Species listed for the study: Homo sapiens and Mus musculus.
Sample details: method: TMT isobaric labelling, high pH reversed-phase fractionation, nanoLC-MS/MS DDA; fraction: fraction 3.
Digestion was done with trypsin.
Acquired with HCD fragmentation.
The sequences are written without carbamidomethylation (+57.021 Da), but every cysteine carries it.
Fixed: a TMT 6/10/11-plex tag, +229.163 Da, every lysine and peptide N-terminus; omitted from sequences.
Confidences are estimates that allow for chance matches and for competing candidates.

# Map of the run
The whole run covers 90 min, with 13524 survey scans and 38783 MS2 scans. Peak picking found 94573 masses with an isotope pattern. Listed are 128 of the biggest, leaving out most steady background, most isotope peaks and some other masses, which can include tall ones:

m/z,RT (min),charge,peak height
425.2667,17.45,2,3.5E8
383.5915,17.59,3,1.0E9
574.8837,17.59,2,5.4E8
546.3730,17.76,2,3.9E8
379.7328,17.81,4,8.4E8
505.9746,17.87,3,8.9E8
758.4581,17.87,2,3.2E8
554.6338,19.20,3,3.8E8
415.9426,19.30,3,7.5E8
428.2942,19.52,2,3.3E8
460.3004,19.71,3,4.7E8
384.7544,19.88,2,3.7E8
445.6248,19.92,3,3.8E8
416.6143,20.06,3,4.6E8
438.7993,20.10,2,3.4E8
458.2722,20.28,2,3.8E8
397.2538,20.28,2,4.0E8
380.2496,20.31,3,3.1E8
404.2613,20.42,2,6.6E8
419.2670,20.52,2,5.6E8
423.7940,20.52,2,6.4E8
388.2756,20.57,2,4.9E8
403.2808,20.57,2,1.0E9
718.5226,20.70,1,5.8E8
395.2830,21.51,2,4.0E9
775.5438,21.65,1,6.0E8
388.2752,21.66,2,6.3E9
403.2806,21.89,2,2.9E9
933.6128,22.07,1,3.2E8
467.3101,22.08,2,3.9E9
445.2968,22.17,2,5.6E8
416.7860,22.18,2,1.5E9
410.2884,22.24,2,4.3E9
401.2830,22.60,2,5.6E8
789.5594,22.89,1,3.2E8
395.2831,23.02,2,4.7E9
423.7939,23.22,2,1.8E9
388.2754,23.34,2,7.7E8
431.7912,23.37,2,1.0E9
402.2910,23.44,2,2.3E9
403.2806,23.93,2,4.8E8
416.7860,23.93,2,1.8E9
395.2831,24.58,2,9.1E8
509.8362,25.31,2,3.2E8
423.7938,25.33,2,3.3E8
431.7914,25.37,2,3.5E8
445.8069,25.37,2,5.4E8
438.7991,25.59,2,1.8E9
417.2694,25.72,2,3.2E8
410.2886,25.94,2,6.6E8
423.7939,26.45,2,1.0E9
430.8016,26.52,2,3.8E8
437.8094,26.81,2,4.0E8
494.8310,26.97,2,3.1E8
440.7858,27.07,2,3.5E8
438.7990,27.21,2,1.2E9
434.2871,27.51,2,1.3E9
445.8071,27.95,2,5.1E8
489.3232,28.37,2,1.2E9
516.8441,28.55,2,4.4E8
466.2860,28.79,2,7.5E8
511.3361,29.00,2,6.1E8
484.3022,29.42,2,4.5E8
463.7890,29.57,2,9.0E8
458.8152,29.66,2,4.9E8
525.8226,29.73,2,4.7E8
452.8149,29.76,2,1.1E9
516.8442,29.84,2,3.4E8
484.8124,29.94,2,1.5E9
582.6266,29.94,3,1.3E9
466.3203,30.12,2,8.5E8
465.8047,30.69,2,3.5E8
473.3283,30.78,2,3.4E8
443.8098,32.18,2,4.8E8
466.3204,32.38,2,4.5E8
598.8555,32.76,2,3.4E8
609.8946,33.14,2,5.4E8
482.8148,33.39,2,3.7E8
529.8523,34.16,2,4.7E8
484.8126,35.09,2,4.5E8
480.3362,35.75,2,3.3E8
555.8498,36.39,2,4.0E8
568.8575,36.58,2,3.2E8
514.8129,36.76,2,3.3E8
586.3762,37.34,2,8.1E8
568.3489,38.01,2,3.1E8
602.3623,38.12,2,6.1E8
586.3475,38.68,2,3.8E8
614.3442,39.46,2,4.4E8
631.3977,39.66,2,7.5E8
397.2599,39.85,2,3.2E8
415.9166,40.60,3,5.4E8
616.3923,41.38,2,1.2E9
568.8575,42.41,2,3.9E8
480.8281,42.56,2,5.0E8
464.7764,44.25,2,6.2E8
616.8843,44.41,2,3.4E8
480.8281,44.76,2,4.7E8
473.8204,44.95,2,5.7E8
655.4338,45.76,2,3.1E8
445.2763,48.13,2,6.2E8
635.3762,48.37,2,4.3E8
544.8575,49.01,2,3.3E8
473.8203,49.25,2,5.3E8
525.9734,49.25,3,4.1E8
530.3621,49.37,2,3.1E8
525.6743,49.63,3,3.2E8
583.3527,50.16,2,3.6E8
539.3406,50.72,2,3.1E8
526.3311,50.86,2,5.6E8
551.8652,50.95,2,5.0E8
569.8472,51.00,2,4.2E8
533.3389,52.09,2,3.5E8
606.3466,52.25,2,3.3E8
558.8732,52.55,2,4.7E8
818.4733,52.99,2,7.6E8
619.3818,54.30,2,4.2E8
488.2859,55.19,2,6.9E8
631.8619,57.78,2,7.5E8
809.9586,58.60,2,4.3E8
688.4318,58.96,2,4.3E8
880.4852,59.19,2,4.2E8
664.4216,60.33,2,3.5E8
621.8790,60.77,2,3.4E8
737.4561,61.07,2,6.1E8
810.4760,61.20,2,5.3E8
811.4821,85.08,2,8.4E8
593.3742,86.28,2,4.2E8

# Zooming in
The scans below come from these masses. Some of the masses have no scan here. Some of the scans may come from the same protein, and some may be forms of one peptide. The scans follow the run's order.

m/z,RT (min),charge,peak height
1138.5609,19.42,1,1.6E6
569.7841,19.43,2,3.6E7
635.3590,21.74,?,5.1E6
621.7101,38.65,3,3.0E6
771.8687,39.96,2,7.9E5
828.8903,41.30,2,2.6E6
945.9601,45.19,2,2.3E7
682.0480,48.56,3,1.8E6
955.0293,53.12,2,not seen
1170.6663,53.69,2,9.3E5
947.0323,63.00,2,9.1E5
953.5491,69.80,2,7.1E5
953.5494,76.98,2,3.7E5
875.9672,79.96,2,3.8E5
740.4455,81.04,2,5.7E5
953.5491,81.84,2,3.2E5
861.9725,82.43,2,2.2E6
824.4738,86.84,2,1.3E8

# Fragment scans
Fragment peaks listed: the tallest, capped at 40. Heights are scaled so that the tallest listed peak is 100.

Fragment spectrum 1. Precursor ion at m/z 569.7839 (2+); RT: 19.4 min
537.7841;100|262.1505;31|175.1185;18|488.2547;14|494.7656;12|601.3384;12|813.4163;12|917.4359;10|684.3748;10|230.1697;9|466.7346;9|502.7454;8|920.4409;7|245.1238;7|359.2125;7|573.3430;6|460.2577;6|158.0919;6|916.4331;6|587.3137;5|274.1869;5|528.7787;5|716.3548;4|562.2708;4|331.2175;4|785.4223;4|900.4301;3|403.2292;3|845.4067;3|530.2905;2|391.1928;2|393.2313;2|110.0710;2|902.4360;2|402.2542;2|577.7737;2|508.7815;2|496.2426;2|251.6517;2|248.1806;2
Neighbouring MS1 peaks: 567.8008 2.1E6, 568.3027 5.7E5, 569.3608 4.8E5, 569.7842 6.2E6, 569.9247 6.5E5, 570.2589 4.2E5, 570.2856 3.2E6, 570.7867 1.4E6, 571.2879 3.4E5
Matches:
1) EELM(ox)ESR [99%]
Assigned peaks: prec-CH4SO^2 at 537.7841, y2 at 262.1505, y1 at 175.1185, b2 at 488.2547, b3 at 601.3384, b5-CH4SO at 813.4163, b4-CH4SO at 684.3748, cleaved tag at 230.1697, y2-NH3 at 245.1238, b1 at 359.2125, a3 at 573.3430, a2 at 460.2577, y1-NH3 at 158.0919, y5-CH4SO at 587.3137, y6-CH4SO at 716.3548, a1 at 331.2175, y3 at 391.1928

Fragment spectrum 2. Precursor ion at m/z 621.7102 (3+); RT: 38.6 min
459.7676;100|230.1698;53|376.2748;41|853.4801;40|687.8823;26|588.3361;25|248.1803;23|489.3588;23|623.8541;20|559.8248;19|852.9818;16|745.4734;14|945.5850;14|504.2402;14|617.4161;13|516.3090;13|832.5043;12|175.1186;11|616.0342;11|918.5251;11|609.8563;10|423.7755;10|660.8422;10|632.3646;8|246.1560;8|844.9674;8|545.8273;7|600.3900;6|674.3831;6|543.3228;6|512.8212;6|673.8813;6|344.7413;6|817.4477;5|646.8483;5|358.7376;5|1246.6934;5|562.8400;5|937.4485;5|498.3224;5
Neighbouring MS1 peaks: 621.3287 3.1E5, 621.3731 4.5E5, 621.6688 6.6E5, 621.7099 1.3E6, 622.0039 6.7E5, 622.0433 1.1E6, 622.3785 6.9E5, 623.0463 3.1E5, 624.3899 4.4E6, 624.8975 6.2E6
Matches:
1) KESDLSGAQIK [99%]
Assigned peaks: b4^2 at 459.7676, cleaved tag at 230.1698, y1 at 376.2748, b9^2 at 687.8823, b7^2 at 588.3361, y2 at 489.3588, b8^2 at 623.8541, b6^2 at 559.8248, y5 at 745.4734, y7 at 945.5850, y3 at 617.4161, b5^2 at 516.3090, y6 at 832.5043, prec-NH3^3 at 616.0342, b4 at 918.5251, y3-NH3 at 600.3900, b2^2 at 358.7376, b8 at 1246.6934

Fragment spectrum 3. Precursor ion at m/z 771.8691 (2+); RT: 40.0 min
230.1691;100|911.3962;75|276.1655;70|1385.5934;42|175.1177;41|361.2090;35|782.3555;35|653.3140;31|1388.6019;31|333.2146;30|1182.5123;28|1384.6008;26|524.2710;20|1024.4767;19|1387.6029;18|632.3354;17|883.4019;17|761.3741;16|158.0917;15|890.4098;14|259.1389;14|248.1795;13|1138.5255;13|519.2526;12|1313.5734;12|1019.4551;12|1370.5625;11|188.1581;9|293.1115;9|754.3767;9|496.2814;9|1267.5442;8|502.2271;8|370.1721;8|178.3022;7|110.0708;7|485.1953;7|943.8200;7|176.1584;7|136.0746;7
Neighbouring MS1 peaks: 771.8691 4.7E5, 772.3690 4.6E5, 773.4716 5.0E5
Matches:
1) MYEEEINETR [99%]
Assigned peaks: cleaved tag at 230.1691, b5 at 911.3962, y2 at 276.1655, y1 at 175.1177, b1 at 361.2090, b4 at 782.3555, b3 at 653.3140, a1 at 333.2146, y9 at 1182.5123, b2 at 524.2710, b6 at 1024.4767, y5 at 632.3354, a5 at 883.4019, y6 at 761.3741, y1-NH3 at 158.0917, y7 at 890.4098, y2-NH3 at 259.1389, b7 at 1138.5255, y4 at 519.2526, y8 at 1019.4551, internal YE at 293.1115, a2 at 496.2814, y4-NH3 at 502.2271, imm Y at 136.0746

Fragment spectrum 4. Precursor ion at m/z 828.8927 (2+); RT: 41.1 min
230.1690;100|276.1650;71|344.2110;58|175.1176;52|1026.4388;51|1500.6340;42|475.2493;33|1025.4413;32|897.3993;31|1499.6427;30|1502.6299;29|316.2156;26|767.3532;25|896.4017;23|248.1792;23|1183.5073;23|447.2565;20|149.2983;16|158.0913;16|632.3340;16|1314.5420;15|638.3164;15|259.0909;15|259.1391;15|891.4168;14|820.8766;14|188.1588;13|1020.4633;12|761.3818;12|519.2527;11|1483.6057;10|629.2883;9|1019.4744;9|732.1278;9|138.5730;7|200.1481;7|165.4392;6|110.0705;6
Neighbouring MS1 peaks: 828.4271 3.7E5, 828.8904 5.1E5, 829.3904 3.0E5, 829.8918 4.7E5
Against scan 3, the neutral mass is about 114.05 Da heavier. The peaks in common include scan 3's y1, y2, y4, y5, y6 and y8. Moved by the same mass: that scan's b1 to 475.2493 (b2 here), b2 to 638.3164 (b3 here), b3 to 767.3532 (b4 here), b4 to 896.4017 (b5 here), b5 to 1025.4413 (b6 here).
Matches:
1) NMYEEEINETR [99%]
Assigned peaks: cleaved tag at 230.1690, y2 at 276.1650, b1 at 344.2110, y1 at 175.1176, b2 at 475.2493, b6 at 1025.4413, a1 at 316.2156, b4 at 767.3532, b5 at 896.4017, a2 at 447.2565, y1-NH3 at 158.0913, y5 at 632.3340, b3 at 638.3164, internal EE at 259.0909, y2-NH3 at 259.1391, y6 at 761.3818, y4 at 519.2527, y8 at 1019.4744

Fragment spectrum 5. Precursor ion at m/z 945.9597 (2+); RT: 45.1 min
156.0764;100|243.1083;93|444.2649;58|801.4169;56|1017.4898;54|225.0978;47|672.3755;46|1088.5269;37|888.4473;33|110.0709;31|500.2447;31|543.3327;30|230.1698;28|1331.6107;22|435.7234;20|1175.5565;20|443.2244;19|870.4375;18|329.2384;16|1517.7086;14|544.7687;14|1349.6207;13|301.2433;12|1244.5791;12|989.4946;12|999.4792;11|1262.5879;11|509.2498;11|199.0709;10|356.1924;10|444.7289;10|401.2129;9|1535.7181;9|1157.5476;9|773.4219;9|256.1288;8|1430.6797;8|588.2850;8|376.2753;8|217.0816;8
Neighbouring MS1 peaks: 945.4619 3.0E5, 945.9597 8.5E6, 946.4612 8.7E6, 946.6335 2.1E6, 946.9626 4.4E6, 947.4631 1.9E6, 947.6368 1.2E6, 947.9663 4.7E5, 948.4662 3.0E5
Matches:
1) VDVEESEASSSVSISH [99%]
Assigned peaks: y1 at 156.0764, y2 at 243.1083, b2 at 444.2649, b5 at 801.4169, b7 at 1017.4898, y2-H2O at 225.0978, b4 at 672.3755, b8 at 1088.5269, b6 at 888.4473, imm H at 110.0709, b3 at 543.3327, cleaved tag at 230.1698, b11-H2O at 1331.6107, b9 at 1175.5565, y4 at 443.2244, b6-H2O at 870.4375, b1 at 329.2384, b13-H2O at 1517.7086, b11 at 1349.6207, a1 at 301.2433, b10-H2O at 1244.5791, a7 at 989.4946, b7-H2O at 999.4792, b10 at 1262.5879, internal ES-H2O at 199.0709, y3 at 356.1924, b13 at 1535.7181, b9-H2O at 1157.5476, a5 at 773.4219, b12-H2O at 1430.6797, internal ES at 217.0816

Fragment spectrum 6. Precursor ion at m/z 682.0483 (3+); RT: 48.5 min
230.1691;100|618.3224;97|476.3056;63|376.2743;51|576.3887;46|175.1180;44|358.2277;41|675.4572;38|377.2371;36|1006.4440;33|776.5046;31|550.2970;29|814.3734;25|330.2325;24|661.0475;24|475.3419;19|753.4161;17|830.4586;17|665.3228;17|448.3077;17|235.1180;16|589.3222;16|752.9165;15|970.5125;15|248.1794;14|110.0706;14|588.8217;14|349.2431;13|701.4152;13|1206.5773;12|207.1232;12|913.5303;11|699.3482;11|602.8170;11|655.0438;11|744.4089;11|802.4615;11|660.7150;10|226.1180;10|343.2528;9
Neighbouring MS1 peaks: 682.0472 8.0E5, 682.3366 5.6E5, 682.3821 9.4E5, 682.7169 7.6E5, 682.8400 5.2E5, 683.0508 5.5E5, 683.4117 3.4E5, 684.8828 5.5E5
Matches:
1) FVPQEM(ox)GPHTVTVK [99%]
Assigned peaks: cleaved tag at 230.1691, b2 at 476.3056, y1 at 376.2743, y3 at 576.3887, y4 at 675.4572, b1 at 377.2371, y5 at 776.5046, prec-CH4SO^3+i at 661.0475, y2 at 475.3419, b5 at 830.4586, a2 at 448.3077, b7-CH4SO at 970.5125, imm H at 110.0706, a1 at 349.2431, b4 at 701.4152, a5 at 802.4615, prec-CH4SO^3 at 660.7150

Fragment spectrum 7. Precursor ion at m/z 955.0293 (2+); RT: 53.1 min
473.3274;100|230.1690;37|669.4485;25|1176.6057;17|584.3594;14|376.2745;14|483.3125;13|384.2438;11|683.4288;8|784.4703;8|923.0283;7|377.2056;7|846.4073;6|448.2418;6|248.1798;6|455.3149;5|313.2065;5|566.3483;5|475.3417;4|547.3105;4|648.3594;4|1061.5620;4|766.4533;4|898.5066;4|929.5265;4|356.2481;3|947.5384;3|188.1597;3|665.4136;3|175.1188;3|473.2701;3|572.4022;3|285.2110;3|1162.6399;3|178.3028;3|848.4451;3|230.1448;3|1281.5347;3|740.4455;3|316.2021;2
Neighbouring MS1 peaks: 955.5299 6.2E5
Matches:
1) M(ox)AVTVTYGGDPVPK [99%]
Assigned peaks: y2 at 473.3274, cleaved tag at 230.1690, y4 at 669.4485, b10-CH4SO at 1176.6057, b4-CH4SO at 584.3594, y1 at 376.2745, b3-CH4SO at 483.3125, b2-CH4SO at 384.2438, b5-CH4SO at 683.4288, y5 at 784.4703, prec-CH4SO^2 at 923.0283, b1 at 377.2056, b2 at 448.2418, y2-H2O at 455.3149, b3 at 547.3105, b4 at 648.3594, y5-H2O at 766.4533, y7 at 898.5066, b7-CH4SO at 947.5384, y3 at 572.4022, y9 at 1162.6399

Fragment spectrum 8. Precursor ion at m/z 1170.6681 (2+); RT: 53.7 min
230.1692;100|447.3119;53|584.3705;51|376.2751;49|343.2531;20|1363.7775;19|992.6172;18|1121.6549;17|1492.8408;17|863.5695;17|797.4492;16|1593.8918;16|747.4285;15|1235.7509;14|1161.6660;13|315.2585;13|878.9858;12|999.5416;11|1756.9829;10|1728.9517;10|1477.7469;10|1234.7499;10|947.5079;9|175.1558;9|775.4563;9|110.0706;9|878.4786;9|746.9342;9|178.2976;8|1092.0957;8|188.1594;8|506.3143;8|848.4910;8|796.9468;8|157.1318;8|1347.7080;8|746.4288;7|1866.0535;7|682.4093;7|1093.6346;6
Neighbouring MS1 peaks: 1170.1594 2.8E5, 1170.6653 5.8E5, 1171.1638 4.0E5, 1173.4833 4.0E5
Matches:
1) LYKEELEQTYHAK picked at isotope +1 [99%]
Assigned peaks: cleaved tag at 230.1692, y2 at 447.3119, y3 at 584.3705, y1 at 376.2751, b1 at 343.2531, b7 at 1363.7775, b4 at 992.6172, b5 at 1121.6549, b3 at 863.5695, b9^2+i at 797.4492, y4 at 747.4285, b6+i at 1235.7509, prec-NH3^2 at 1161.6660, a1 at 315.2585, b10^2+i at 878.9858, b6 at 1234.7499, imm H at 110.0706, b10^2 at 878.4786, b8^2+i at 746.9342, b2 at 506.3143, y5 at 848.4910, b9^2 at 796.9468, y9 at 1347.7080, b8^2 at 746.4288, b7^2 at 682.4093

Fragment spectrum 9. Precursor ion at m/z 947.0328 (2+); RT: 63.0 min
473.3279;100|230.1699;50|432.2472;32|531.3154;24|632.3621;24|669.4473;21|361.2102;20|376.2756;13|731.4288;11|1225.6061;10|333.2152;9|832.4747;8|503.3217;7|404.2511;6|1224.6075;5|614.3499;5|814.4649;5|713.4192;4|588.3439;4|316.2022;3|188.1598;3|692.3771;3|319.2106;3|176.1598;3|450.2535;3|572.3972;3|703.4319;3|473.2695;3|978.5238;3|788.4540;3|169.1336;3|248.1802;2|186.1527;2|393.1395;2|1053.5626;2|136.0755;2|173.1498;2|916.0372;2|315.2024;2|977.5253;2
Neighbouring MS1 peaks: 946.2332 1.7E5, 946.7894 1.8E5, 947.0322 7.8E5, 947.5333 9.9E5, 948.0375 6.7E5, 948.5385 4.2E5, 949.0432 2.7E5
Relative to scan 7, this peptide measures about 15.99 Da lighter. Shared peaks include scan 7's y1, y2, y3 and y4. Moved by the same mass: that scan's b1 to 361.2102, b2 to 432.2472, b3 to 531.3154, b4 to 632.3621.
Matches:
1) MAVTVTYGGDPVPK [99%]
Assigned peaks: y2 at 473.3279, cleaved tag at 230.1699, b2 at 432.2472, b3 at 531.3154, b4 at 632.3621, y4 at 669.4473, b1 at 361.2102, y1 at 376.2756, b5 at 731.4288, a1 at 333.2152, b6 at 832.4747, a3 at 503.3217, a2 at 404.2511, b10 at 1224.6075, b4-H2O at 614.3499, b6-H2O at 814.4649, b5-H2O at 713.4192, y3 at 572.3972, a5 at 703.4319, internal YGGD at 393.1395, imm Y at 136.0755, b7-H2O at 977.5253

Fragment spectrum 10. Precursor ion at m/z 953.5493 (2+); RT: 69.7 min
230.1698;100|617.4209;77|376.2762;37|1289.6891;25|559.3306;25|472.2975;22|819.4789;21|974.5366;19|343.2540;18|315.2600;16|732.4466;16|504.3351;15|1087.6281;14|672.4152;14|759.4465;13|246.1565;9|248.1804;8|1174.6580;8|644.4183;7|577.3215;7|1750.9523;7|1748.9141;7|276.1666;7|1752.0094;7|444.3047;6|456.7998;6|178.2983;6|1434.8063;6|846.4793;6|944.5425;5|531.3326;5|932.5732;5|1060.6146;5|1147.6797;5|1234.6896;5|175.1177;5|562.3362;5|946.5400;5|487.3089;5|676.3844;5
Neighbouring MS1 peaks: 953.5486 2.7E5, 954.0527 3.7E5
Matches:
1) IESLSSQLSN(deam)LQK [99%]
Assigned peaks: cleaved tag at 230.1698, y3 at 617.4209, y1 at 376.2762, b10 at 1289.6891, b3 at 559.3306, b2 at 472.2975, y5 at 819.4789, b7 at 974.5366, b1 at 343.2540, a1 at 315.2600, y4 at 732.4466, y2 at 504.3351, b8 at 1087.6281, b4 at 672.4152, b5 at 759.4465, b9 at 1174.6580, a4 at 644.4183, a2 at 444.3047, y11 at 1434.8063, b6 at 846.4793, prec-H2O^2 at 944.5425, a3 at 531.3326, y7 at 1060.6146, y9 at 1234.6896, a7 at 946.5400, y2-NH3 at 487.3089

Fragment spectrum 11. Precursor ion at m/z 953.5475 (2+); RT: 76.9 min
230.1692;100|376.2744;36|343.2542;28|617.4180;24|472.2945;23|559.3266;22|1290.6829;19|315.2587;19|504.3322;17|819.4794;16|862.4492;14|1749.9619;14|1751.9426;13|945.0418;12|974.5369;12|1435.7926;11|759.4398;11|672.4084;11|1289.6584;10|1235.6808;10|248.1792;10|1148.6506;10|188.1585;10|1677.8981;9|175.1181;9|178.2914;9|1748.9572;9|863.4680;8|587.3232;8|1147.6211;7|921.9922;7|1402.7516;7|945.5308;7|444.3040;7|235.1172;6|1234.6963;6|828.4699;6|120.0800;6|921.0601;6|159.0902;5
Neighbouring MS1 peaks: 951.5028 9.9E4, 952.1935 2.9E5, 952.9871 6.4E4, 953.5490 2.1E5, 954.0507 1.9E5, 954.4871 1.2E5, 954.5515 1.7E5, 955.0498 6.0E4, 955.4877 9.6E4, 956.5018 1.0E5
Same precursor as scan 10, but 7 min later. The peaks in common include that scan's b4, b5, b7, y1, y2, y3, y5 and y9.
Matches:
1) IESLSSQLSN(deam)LQK [98%]
Assigned peaks: cleaved tag at 230.1692, y1 at 376.2744, b1 at 343.2542, y3 at 617.4180, b2 at 472.2945, b3 at 559.3266, a1 at 315.2587, y2 at 504.3322, y5 at 819.4794, prec-NH3^2 at 945.0418, b7 at 974.5369, b5 at 759.4398, b4 at 672.4084, b10 at 1289.6584, b11 at 1402.7516, a2 at 444.3040, y9 at 1234.6963, b6-H2O at 828.4699

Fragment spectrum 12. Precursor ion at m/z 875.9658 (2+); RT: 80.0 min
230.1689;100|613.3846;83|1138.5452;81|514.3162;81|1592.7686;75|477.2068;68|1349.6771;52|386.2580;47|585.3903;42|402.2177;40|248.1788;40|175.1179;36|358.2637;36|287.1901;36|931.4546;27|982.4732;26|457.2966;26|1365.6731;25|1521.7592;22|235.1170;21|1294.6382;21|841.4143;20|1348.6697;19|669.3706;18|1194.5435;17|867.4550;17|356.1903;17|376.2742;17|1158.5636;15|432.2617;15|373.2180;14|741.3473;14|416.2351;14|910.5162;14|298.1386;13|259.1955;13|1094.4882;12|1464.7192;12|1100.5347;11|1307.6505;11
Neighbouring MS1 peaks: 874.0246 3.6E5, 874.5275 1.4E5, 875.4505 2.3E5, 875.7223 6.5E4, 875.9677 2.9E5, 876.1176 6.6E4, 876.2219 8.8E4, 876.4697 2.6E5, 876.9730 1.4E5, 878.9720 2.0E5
Matches:
1) GVAGVPAEFSIW(diox)TR [85%]
Assigned peaks: cleaved tag at 230.1689, b5 at 613.3846, y9 at 1138.5452, b4 at 514.3162, y3-NH3 at 477.2068, b2 at 386.2580, a5 at 585.3903, y1 at 175.1179, a2 at 358.2637, b1 at 287.1901, b3 at 457.2966, y12 at 1365.6731, y11 at 1294.6382, y6 at 841.4143, prec-NH3^2 at 867.4550, b8 at 910.5162, internal PAE at 298.1386, a1 at 259.1955

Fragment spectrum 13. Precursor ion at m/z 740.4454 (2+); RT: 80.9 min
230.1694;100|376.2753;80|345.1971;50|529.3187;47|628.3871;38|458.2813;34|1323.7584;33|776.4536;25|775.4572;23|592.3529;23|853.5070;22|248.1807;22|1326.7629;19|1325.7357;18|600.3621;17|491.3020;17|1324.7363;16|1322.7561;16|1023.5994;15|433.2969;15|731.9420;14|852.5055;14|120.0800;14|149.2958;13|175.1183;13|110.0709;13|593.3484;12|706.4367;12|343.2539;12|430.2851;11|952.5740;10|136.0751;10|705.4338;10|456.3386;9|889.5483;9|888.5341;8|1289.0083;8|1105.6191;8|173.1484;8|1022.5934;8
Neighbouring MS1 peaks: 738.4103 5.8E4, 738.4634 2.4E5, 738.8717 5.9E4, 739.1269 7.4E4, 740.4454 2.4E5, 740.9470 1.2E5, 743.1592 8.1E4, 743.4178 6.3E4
Matches:
1) DIAVFITDK [99%]
Assigned peaks: cleaved tag at 230.1694, y1 at 376.2753, b1 at 345.1971, b3 at 529.3187, b4 at 628.3871, b2 at 458.2813, b5 at 775.4572, y3 at 592.3529, y2 at 491.3020, y5 at 852.5055, imm F at 120.0800, a2 at 430.2851, y4 at 705.4338, b6 at 888.5341

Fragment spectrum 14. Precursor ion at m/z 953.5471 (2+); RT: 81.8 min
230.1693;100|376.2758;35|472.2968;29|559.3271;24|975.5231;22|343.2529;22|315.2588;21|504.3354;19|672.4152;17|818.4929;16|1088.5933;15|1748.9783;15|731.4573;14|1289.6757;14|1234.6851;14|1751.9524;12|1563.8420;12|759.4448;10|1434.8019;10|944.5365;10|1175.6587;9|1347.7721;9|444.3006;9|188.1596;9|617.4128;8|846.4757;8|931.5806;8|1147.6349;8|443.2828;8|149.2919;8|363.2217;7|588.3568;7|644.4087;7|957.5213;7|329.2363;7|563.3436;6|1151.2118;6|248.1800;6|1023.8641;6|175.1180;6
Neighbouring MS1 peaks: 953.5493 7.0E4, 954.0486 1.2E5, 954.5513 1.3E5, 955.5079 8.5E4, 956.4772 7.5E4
The same precursor as scan 11, but 5 min later. A modification may sit on another residue here, which would move the fragments between the two sites. The peaks in common include scan 11's b3, b4, b5, b10, y1, y2, y3 and y9.
Matches:
1) IESLSSQ(deam)LSNLQK [99%]
Assigned peaks: cleaved tag at 230.1693, y1 at 376.2758, b2 at 472.2968, b3 at 559.3271, b7 at 975.5231, b1 at 343.2529, a1 at 315.2588, y2 at 504.3354, b4 at 672.4152, y5 at 818.4929, b8 at 1088.5933, y4 at 731.4573, b10 at 1289.6757, y9 at 1234.6851, y12 at 1563.8420, b5 at 759.4448, y11 at 1434.8019, prec-H2O^2 at 944.5365, y10 at 1347.7721, a2 at 444.3006, y3 at 617.4128, b6 at 846.4757, y6 at 931.5806, y8 at 1147.6349, b7-H2O at 957.5213

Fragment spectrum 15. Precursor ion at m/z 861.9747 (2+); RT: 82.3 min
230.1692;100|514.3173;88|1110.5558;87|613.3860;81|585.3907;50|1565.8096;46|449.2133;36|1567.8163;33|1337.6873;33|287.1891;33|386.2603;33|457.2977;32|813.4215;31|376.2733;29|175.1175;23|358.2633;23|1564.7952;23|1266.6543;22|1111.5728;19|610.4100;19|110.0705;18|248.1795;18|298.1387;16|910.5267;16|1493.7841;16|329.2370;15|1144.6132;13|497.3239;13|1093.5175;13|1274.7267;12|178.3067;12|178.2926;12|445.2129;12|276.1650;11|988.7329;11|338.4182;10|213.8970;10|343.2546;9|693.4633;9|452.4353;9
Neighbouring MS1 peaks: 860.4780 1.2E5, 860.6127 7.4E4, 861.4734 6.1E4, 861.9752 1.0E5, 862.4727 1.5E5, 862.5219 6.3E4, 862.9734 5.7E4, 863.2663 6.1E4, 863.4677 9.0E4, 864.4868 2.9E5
Against scan 12, this peptide measures about 27.98 Da lighter. The peaks in common include that scan's b1, b2, b3, b4, b5, b8 and y1. Shifted by that mass: that scan's y6 to 813.4215, y9 to 1110.5558, y11 to 1266.6543, y12 to 1337.6873.
Matches:
1) GVAGVPAEFSIW(kyn)TR [90%]
Assigned peaks: cleaved tag at 230.1692, b4 at 514.3173, y9 at 1110.5558, b5 at 613.3860, a5 at 585.3907, y3-NH3 at 449.2133, y12 at 1337.6873, b1 at 287.1891, b2 at 386.2603, b3 at 457.2977, y6 at 813.4215, y1 at 175.1175, a2 at 358.2633, y11 at 1266.6543, internal PAE at 298.1387, b8 at 910.5267, b10 at 1144.6132, y9-NH3 at 1093.5175, y2 at 276.1650

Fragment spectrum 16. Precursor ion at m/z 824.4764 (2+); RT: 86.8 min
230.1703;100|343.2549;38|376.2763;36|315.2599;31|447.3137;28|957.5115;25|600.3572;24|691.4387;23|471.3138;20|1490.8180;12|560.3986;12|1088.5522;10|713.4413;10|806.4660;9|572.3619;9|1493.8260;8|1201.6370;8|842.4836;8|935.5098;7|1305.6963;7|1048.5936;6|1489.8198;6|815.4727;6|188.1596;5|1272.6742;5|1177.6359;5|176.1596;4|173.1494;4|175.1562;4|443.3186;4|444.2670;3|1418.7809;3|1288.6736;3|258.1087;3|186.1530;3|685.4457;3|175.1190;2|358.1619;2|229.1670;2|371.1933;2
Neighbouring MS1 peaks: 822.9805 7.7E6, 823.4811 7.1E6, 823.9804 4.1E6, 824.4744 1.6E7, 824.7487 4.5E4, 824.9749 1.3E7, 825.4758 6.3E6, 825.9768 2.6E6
Matches:
1) IQELEDMLAK [99%]
Assigned peaks: cleaved tag at 230.1703, b1 at 343.2549, y1 at 376.2763, a1 at 315.2599, y2 at 447.3137, b6 at 957.5115, b3 at 600.3572, y4 at 691.4387, b2 at 471.3138, y3 at 560.3986, b7 at 1088.5522, b4 at 713.4413, y5 at 806.4660, a3 at 572.3619, b8 at 1201.6370, b5 at 842.4836, y6 at 935.5098, y9 at 1305.6963, y7 at 1048.5936, prec-H2O^2 at 815.4727, b9 at 1272.6742, y8 at 1177.6359, a2 at 443.3186, y9-NH3 at 1288.6736, internal QE at 258.1087, a4 at 685.4457, internal LED at 358.1619, internal QEL at 371.1933

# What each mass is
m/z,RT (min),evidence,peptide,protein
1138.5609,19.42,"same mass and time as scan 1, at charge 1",EELM(ox)ESR,Lmnb1
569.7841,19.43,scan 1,EELM(ox)ESR,Lmnb1
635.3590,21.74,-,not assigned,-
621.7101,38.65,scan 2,KESDLSGAQIK,Lmnb1
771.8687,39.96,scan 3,MYEEEINETR,Lmnb1
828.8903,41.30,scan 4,NMYEEEINETR,Lmnb1
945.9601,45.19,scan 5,VDVEESEASSSVSISH,Lmnb1
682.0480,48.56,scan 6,FVPQEM(ox)GPHTVTVK,Flnc
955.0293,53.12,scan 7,M(ox)AVTVTYGGDPVPK,Flnc
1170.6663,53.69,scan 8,LYKEELEQTYHAK picked at isotope +1,Lmnb1
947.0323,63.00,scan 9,MAVTVTYGGDPVPK,Flnc
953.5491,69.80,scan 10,IESLSSQLSN(deam)LQK,Lmnb1
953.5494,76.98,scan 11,IESLSSQLSN(deam)LQK,Lmnb1
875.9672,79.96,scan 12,GVAGVPAEFSIW(diox)TR,Flnc
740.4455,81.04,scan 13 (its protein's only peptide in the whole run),DIAVFITDK,Nop9 (rests on one peptide)
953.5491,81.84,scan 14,IESLSSQ(deam)LSNLQK,Lmnb1
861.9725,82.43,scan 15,GVAGVPAEFSIW(kyn)TR,Flnc
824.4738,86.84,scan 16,IQELEDMLAK,Lmnb1

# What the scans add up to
- Scans 1, 2, 3, 4, 5, 8, 10, 11, 14 and 16: 8 peptides of Lamin-B1 (Lmnb1, P14733). These scans cover residues 125-135, 211-221, 260-272, 292-298, 301-313, 322-331 and 420-435 of its 588 residues.
- Scans 6, 7, 9, 12 and 15: 3 peptides of Filamin-C (Flnc, Q8VHX6). These scans cover residues 941-954, 2279-2292 and 2328-2341 of its 2726 residues.